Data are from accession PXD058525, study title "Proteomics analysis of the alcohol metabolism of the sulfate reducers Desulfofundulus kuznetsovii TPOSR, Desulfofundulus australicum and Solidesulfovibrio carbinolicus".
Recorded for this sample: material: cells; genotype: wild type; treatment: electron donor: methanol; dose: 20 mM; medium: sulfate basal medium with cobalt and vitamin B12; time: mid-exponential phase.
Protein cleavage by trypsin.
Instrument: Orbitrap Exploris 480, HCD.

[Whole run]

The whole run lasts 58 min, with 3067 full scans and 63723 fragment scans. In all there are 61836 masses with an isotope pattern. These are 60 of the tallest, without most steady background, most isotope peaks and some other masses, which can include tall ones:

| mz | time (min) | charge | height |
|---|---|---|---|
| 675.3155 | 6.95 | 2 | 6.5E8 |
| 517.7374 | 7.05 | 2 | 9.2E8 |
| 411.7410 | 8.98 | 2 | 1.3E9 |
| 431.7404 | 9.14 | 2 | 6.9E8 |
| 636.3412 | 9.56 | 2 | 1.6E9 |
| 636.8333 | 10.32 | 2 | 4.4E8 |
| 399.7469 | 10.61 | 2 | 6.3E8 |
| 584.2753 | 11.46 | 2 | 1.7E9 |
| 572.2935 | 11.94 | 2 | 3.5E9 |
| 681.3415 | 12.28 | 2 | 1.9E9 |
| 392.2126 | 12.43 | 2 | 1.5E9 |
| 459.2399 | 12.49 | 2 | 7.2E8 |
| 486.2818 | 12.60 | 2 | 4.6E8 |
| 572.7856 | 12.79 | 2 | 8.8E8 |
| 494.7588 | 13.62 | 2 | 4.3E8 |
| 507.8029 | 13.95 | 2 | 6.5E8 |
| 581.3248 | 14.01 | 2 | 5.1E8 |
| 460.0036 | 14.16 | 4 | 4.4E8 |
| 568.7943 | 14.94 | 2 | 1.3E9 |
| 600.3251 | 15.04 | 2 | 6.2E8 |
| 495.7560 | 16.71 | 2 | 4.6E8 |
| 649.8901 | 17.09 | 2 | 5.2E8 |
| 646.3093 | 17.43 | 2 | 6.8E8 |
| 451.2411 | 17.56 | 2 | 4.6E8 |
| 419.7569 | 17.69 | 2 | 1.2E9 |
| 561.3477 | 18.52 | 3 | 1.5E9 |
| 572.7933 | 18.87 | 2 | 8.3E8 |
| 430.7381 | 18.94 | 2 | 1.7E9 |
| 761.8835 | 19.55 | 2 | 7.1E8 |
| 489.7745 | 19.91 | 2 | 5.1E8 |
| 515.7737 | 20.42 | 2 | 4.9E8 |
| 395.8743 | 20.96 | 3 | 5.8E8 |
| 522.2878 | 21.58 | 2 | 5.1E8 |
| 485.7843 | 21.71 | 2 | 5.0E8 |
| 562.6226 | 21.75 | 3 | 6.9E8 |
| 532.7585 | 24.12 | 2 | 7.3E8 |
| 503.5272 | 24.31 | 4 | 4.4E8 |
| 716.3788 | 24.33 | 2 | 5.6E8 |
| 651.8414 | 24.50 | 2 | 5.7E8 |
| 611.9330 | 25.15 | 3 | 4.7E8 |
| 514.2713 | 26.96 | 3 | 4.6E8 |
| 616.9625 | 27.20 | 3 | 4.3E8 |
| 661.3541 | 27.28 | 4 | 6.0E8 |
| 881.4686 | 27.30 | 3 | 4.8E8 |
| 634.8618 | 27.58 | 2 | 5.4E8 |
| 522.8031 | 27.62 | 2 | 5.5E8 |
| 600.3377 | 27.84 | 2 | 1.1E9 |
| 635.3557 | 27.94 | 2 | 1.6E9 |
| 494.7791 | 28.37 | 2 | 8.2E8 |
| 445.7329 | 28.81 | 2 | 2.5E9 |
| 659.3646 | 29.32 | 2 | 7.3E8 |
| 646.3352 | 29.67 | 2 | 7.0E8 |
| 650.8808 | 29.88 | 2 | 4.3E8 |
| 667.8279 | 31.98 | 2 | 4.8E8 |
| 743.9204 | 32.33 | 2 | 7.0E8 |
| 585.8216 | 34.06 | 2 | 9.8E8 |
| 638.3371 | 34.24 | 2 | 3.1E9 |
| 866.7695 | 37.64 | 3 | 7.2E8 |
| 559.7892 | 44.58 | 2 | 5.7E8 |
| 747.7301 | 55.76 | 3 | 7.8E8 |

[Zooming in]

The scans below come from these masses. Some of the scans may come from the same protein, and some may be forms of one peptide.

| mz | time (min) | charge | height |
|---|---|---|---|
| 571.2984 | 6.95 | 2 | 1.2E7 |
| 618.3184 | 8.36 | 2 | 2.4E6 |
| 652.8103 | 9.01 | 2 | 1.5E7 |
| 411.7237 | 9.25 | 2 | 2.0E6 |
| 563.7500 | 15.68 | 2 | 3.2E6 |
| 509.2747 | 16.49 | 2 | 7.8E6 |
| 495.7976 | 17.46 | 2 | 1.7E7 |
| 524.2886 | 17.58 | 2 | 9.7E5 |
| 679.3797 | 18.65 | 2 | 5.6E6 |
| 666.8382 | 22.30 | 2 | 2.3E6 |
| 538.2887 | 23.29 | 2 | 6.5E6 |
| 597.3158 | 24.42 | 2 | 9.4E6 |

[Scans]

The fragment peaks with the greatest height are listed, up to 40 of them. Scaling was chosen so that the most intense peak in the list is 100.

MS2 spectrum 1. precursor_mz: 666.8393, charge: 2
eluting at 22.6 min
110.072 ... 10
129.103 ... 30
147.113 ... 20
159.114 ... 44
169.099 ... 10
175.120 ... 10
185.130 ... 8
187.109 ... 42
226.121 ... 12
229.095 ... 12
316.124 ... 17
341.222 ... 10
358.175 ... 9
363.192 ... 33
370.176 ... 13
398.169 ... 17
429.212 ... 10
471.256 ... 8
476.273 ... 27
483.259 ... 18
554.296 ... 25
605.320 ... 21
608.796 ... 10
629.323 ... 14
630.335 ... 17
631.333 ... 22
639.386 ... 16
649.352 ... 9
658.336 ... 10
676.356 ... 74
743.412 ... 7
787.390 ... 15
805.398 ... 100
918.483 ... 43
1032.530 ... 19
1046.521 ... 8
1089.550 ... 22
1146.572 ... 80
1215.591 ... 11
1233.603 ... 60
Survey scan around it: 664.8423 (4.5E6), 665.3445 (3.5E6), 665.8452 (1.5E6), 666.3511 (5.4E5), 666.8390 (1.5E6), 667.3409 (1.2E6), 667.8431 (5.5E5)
Peaks accounted for: {"129.103": "y1-H2O", "147.113": "y1", "159.114": "a2", "169.099": "b2-H2O", "187.109": "b2", "226.121": "b3-H2O", "229.095": "int GGN", "363.192": "y3", "398.169": "b5-NH3", "476.273": "y4", "605.320": "y5", "608.796": "y12-NH3²⁺", "676.356": "y6", "787.390": "y7-H2O", "805.398": "y7", "918.483": "y8", "1032.530": "y9", "1089.550": "y10", "1146.572": "y11", "1215.591": "y12-H2O", "1233.603": "y12"}
Putative peptide: VSGGNLEAEISEK (confidence 99%)

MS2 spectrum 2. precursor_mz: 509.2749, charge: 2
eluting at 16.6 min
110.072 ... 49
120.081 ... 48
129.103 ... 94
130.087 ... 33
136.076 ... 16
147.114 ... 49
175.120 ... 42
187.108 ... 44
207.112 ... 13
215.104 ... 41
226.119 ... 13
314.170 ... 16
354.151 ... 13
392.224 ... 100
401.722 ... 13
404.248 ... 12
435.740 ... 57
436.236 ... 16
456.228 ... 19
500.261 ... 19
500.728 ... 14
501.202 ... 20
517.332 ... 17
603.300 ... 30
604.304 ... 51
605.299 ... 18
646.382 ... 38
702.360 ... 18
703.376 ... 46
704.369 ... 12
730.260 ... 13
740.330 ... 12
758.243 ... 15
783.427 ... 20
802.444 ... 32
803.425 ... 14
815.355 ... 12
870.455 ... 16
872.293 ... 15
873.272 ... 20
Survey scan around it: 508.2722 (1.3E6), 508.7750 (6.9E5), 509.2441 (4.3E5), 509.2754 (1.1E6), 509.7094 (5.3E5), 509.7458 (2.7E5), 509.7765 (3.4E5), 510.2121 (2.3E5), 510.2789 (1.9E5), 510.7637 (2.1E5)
Peaks accounted for: {"110.072": "H immonium", "120.081": "F immonium", "129.103": "y1-H2O", "130.087": "y1-NH3", "147.114": "y1", "207.112": "a2", "354.151": "b3-H2O", "392.224": "y7²⁺", "404.248": "y4", "435.740": "y8²⁺", "500.261": "parent-H2O²⁺", "501.202": "b4", "517.332": "y5", "646.382": "y6", "740.330": "b7-H2O", "783.427": "y7", "870.455": "y8"}
Putative peptide: FSHELGSLK (confidence 99%)
Further peaks fit a co-eluting peptide: DVVVFHSGR (2+, m/z 508.27): y1 175.120, b2 215.104, b3 314.170, y4 456.228, y5 603.300, y6 702.360

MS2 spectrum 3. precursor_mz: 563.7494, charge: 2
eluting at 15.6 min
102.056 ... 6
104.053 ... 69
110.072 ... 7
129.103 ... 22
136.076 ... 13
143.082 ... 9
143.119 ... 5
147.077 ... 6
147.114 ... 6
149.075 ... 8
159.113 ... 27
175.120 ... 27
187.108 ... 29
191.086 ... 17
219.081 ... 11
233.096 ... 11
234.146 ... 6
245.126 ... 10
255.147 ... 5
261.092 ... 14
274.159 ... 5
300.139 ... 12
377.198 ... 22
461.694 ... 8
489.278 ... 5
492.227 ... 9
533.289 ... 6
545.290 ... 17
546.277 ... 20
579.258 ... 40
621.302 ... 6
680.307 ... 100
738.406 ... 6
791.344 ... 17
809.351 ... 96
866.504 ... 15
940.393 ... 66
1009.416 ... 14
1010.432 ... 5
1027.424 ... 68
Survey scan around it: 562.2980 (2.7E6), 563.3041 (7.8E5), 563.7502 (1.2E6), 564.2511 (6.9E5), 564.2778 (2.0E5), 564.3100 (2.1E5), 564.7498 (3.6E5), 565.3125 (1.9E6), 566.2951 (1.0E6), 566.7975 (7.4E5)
Peaks accounted for: {"102.056": "E immonium", "104.053": "M immonium", "159.113": "a2", "175.120": "y1", "187.108": "b2", "191.086": "int SM-CO", "219.081": "int SM", "233.096": "int ME-CO", "261.092": "int ME", "300.139": "b3-H2O", "377.198": "y3", "461.694": "y8-H2O²⁺", "492.227": "y4", "579.258": "y5", "680.307": "y6", "791.344": "y7-H2O", "809.351": "y7", "940.393": "y8", "1009.416": "y9-H2O", "1027.424": "y9"}
Putative peptide: VSMETSDAMR (confidence 99%)

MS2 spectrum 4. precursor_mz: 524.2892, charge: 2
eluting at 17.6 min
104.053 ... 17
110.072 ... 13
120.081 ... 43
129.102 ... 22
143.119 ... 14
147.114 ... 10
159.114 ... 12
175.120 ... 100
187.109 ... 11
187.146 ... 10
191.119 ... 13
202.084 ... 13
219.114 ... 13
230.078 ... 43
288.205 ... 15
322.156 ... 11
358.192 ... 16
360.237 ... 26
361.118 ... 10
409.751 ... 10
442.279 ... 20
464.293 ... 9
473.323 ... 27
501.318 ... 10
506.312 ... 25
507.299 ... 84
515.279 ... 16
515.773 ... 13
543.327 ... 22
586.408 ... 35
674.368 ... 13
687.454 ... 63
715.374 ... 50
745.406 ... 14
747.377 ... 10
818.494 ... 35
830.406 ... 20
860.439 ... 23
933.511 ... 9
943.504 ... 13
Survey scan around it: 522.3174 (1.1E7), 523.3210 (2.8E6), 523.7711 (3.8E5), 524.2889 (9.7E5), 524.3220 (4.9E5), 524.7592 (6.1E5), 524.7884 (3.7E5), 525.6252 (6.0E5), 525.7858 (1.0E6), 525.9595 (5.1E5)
Peaks accounted for: {"104.053": "M immonium", "175.120": "y1", "202.084": "a2", "230.078": "b2", "360.237": "y3", "361.118": "b3", "409.751": "y7²⁺", "473.323": "y4", "515.279": "parent-H2O²⁺", "515.773": "parent-NH3²⁺", "586.408": "y5", "687.454": "y6", "818.494": "y7"}
Putative peptide: NDMTLLGKR (confidence 99%)

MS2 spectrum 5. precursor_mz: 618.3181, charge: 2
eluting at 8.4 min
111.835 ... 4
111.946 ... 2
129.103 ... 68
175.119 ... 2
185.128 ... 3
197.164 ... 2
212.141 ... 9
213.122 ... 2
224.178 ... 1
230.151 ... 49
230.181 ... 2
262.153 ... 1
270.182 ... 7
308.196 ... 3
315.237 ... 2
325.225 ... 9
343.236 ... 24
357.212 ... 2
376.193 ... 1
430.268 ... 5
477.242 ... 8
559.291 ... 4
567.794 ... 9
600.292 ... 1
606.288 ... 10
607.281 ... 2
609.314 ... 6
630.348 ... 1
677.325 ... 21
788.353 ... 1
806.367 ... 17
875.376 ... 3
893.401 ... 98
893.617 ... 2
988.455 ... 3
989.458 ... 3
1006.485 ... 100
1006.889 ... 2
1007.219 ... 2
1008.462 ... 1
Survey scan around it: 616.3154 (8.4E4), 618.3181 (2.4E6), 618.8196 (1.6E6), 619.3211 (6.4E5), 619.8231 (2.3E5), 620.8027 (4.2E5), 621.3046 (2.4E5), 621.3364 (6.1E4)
Peaks accounted for: {"175.119": "y1", "212.141": "b2-H2O", "213.122": "b2-NH3", "230.151": "b2", "262.153": "y2", "315.237": "a3", "325.225": "b3-H2O", "343.236": "b3", "376.193": "y3", "430.268": "b4", "477.242": "y4", "567.794": "y10²⁺", "606.288": "y5", "609.314": "parent-H2O²⁺", "630.348": "b6", "677.325": "y6", "788.353": "y7-H2O", "806.367": "y7", "893.401": "y8", "989.458": "y9-NH3", "1006.485": "y9"}
Putative peptide: TKISEAETNSR (confidence 99%)

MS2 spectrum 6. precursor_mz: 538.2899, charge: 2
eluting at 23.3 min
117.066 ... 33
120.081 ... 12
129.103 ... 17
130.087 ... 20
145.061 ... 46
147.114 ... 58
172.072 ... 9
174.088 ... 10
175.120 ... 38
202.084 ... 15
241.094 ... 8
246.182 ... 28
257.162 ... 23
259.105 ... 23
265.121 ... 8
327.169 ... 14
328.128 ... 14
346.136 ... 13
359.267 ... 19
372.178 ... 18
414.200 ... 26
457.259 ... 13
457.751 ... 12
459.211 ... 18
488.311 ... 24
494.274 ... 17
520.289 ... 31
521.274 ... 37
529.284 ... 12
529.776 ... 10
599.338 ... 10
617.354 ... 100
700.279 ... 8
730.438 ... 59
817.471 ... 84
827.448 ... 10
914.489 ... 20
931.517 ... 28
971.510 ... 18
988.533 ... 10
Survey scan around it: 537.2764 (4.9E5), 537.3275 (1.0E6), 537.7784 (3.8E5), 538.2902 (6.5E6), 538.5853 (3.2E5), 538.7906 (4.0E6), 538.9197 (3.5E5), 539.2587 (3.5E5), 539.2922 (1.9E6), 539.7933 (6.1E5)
Peaks accounted for: {"117.066": "a2", "129.103": "y1-H2O", "130.087": "y1-NH3", "145.061": "b2", "147.114": "y1", "172.072": "int GN", "174.088": "int NS-CO", "202.084": "int NS", "241.094": "b3-H2O", "246.182": "y2", "259.105": "b3", "328.128": "b4-H2O", "346.136": "b4", "359.267": "y3", "372.178": "int LEE", "457.259": "y8-H2O²⁺", "457.751": "y8-NH3²⁺", "459.211": "int SLEE", "488.311": "y4", "529.284": "parent-H2O²⁺", "529.776": "parent-NH3²⁺", "599.338": "y5-H2O", "617.354": "y5", "700.279": "b7-NH3", "730.438": "y6", "817.471": "y7", "914.489": "y8-NH3", "931.517": "y8", "971.510": "y9-NH3", "988.533": "y9"}
Putative peptide: SGNSLEEIVK (confidence 99%)

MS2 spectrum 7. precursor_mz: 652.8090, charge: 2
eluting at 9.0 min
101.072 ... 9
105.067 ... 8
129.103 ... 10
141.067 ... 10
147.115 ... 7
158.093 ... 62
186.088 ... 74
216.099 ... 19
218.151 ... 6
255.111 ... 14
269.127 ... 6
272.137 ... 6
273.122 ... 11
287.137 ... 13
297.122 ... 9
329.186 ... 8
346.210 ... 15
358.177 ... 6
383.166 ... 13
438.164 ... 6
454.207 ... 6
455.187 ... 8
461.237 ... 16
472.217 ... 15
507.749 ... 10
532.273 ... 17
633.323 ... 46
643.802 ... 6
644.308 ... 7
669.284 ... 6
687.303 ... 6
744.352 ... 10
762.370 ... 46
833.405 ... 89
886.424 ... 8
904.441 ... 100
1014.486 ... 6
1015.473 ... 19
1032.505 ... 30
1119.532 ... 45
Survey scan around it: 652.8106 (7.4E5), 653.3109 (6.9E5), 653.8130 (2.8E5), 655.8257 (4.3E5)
Peaks accounted for: {"101.072": "Q immonium", "129.103": "y1-H2O", "147.115": "y1", "158.093": "a2", "186.088": "b2", "216.099": "int SQ", "218.151": "y2", "255.111": "b3-H2O", "269.127": "int ASQ-H2O", "273.122": "b3", "287.137": "int ASQ", "329.186": "y3-NH3", "346.210": "y3", "358.177": "int ASQA", "383.166": "b4-H2O", "454.207": "b5-H2O", "455.187": "b5-NH3", "461.237": "y4", "472.217": "b5", "507.749": "y10-H2O²⁺", "532.273": "y5", "633.323": "y6", "643.802": "parent-H2O²⁺", "644.308": "parent-H2O²⁺ isotope", "744.352": "y7-H2O", "762.370": "y7", "833.405": "y8", "886.424": "y9-H2O", "904.441": "y9", "1014.486": "y10-H2O", "1015.473": "y10-NH3", "1032.505": "y10", "1119.532": "y11"}
Putative peptide: NASQAAETADQAK (confidence 99%)

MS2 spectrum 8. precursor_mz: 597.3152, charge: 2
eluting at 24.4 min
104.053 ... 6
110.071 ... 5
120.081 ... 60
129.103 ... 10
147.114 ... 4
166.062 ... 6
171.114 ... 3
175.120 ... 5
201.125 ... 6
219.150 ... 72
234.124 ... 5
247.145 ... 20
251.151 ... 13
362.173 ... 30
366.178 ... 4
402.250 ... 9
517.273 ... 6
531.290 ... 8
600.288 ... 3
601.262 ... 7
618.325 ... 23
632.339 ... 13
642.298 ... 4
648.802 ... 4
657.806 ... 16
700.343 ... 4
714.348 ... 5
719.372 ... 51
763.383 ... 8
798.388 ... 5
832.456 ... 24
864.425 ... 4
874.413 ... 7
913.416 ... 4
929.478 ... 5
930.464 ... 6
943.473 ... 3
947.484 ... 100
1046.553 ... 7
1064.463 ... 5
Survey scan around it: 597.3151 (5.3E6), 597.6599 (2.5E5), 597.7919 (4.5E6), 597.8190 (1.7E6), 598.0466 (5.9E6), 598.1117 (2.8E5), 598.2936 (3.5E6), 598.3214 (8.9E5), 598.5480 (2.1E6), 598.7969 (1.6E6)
Peaks accounted for: {"120.081": "F immonium", "175.120": "y1", "219.150": "a2", "247.145": "b2", "362.173": "b3", "402.250": "y3", "517.273": "y4", "618.325": "y5", "719.372": "y6", "832.456": "y7", "929.478": "y8-H2O", "930.464": "y8-NH3", "947.484": "y8", "1046.553": "y9"}
Putative peptide: FVDLTTDQVR (confidence 99%)

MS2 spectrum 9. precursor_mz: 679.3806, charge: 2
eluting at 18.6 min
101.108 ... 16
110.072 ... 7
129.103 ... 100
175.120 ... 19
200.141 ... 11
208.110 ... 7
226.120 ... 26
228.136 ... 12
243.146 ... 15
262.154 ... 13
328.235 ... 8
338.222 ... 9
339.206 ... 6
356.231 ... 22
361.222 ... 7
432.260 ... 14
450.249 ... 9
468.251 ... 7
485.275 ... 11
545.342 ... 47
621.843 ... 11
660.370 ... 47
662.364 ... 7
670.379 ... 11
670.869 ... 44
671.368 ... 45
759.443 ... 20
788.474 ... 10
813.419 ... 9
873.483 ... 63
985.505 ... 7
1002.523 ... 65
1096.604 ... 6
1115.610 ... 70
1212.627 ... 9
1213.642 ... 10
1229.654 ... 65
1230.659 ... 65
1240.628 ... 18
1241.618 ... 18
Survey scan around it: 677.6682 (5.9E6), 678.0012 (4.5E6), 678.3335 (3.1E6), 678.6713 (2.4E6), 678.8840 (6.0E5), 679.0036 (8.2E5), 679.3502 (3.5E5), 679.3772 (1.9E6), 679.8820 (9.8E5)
Peaks accounted for: {"101.108": "a1", "175.120": "y1", "200.141": "int NI-CO", "226.120": "b2-NH3", "228.136": "int NI", "243.146": "b2", "262.154": "y2", "328.235": "a3", "338.222": "b3-H2O", "339.206": "b3-NH3", "356.231": "b3", "361.222": "y3", "432.260": "y4", "468.251": "b4-NH3", "485.275": "b4", "545.342": "y5", "660.370": "y6", "670.379": "parent-H2O²⁺", "670.869": "parent-NH3²⁺", "671.368": "parent-NH3²⁺ isotope", "759.443": "y7", "813.419": "b7", "873.483": "y8", "985.505": "y9-NH3", "1002.523": "y9", "1096.604": "b10", "1115.610": "y10", "1212.627": "y11-NH3", "1229.654": "y11", "1230.659": "y11 isotope"}
Putative peptide: KNIENVDLAVSR (confidence 99%)

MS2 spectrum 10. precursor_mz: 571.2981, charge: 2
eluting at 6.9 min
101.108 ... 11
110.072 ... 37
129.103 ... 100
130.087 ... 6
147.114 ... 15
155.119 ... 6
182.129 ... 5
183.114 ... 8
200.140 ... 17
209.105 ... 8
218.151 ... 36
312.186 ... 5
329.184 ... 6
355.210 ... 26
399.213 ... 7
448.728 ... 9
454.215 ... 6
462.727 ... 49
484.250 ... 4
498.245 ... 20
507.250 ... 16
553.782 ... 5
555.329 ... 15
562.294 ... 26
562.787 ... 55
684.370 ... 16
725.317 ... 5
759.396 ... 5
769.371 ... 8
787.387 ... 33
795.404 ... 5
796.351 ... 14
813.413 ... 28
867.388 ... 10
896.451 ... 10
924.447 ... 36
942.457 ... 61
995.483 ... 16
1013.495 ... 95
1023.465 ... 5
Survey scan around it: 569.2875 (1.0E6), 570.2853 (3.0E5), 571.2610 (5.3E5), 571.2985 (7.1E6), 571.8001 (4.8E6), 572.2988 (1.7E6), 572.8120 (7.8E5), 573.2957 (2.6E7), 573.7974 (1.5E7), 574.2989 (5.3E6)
Peaks accounted for: {"101.108": "a1", "110.072": "H immonium", "129.103": "y1-H2O", "130.087": "y1-NH3", "147.114": "y1", "182.129": "b2-H2O", "183.114": "b2-NH3", "200.140": "b2", "209.105": "int HA", "218.151": "y2", "329.184": "b3", "355.210": "y3", "454.215": "b8-NH3²⁺", "462.727": "b8²⁺", "498.245": "b9²⁺", "507.250": "y9²⁺", "555.329": "y5", "562.294": "parent-H2O²⁺", "562.787": "parent-NH3²⁺", "684.370": "y6", "759.396": "a7", "769.371": "b7-H2O", "787.387": "b7", "795.404": "y7-H2O", "813.413": "y7", "896.451": "a8", "924.447": "b8", "942.457": "y8", "995.483": "b9", "1013.495": "y9"}
Putative peptide: KAEEESLHAK (confidence 99%)

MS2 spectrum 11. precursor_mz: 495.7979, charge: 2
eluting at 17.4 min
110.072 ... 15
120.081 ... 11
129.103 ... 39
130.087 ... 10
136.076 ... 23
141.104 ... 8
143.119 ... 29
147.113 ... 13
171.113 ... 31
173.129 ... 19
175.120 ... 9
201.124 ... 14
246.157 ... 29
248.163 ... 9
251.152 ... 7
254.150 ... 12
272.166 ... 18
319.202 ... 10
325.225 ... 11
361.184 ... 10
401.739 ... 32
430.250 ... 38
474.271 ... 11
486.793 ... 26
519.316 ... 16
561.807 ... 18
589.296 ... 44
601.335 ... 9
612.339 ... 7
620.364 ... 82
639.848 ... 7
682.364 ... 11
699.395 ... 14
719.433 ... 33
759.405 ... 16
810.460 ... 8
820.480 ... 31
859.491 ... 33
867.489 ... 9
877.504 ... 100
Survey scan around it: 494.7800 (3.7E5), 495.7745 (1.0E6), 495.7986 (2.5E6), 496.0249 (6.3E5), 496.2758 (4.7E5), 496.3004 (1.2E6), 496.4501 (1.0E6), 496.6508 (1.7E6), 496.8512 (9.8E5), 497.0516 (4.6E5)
Peaks accounted for: {"129.103": "y1-H2O", "130.087": "y1-NH3", "143.119": "a2", "147.113": "y1", "171.113": "b2", "173.129": "int TV-CO", "201.124": "int TV", "248.163": "y2", "254.150": "b3-H2O", "319.202": "y3", "401.739": "y8-H2O²⁺", "430.250": "y9-H2O²⁺", "486.793": "parent-H2O²⁺", "519.316": "y5", "620.364": "y6", "719.433": "y7", "820.480": "y8", "859.491": "y9-H2O", "877.504": "y9"}
Putative peptide: IGTVTSLATK (confidence 99%)

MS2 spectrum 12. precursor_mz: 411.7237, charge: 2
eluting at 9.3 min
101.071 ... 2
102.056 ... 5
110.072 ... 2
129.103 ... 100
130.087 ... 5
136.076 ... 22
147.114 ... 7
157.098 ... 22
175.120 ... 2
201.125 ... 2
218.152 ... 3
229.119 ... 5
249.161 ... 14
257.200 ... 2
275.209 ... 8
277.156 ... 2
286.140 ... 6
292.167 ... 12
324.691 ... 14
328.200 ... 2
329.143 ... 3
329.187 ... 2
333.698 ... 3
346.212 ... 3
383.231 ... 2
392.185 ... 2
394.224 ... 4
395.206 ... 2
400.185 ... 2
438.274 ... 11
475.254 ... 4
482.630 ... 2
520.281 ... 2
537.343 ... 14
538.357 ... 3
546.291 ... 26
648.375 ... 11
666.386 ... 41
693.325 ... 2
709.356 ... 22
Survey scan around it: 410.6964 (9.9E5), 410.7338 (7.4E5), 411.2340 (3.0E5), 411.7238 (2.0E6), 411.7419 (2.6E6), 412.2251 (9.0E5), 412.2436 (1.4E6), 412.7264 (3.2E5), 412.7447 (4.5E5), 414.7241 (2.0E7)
Peaks accounted for: {"101.071": "Q immonium", "102.056": "E immonium", "129.103": "y1-H2O", "130.087": "y1-NH3", "136.076": "Y immonium", "147.114": "y1", "201.125": "y2-NH3", "218.152": "y2", "249.161": "a2", "277.156": "b2", "328.200": "y3-H2O", "329.187": "y3-NH3", "346.212": "y3", "400.185": "int AEQA", "475.254": "y4", "546.291": "y5", "709.356": "y6"}
Putative peptide: IYAEQAK (confidence 98%)
Further peaks fit a co-eluting peptide: GVEVYKK (2+, m/z 411.74): b2 157.098, y2 275.209, b3 286.140, y3 438.274, y4 537.343, y5 666.386

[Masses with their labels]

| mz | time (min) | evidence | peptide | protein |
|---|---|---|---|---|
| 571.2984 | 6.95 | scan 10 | KAEEESLHAK | Methyl-accepting chemotaxis protein (A0A4P6HPI9) |
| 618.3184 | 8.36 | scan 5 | TKISEAETNSR | Methyl-accepting chemotaxis protein (A0A4P6HPI9) |
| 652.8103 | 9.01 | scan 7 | NASQAAETADQAK | Methyl-accepting chemotaxis protein (A0A4P6HPI9) |
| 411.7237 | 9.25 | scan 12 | IYAEQAK | Methyl-accepting chemotaxis protein (A0A4P6HPI9) |
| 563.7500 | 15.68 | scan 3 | VSMETSDAMR | Methyl-accepting chemotaxis protein (A0A4P6HPI9) |
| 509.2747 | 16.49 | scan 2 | FSHELGSLK | Methyl-accepting chemotaxis protein (A0A4P6HPI9) |
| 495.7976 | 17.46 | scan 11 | IGTVTSLATK | Methyl-accepting chemotaxis protein (A0A4P6HPI9) |
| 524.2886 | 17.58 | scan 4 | NDMTLLGKR | Methyl-accepting chemotaxis protein (A0A4P6HPI9) |
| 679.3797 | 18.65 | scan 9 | KNIENVDLAVSR | Methyl-accepting chemotaxis protein (A0A4P6HPI9) |
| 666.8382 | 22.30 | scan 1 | VSGGNLEAEISEK | Methyl-accepting chemotaxis protein (A0A4P6HPI9) |
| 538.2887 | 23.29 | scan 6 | SGNSLEEIVK | Methyl-accepting chemotaxis protein (A0A4P6HPI9) |
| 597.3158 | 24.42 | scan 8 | FVDLTTDQVR | Methyl-accepting chemotaxis protein (A0A4P6HPI9) |

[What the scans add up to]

- Scans 1, 2, 3, 4, 5, 6, 7, 8, 9, 10, 11 and 12: 12 peptides of Methyl-accepting chemotaxis protein (C3Y92_15745, A0A4P6HPI9, Solidesulfovibrio carbinolicus). These scans cover residues 387-408, 420-440, 451-457, 520-532, 561-569, 642-683 and 709-718 of its 760 residues.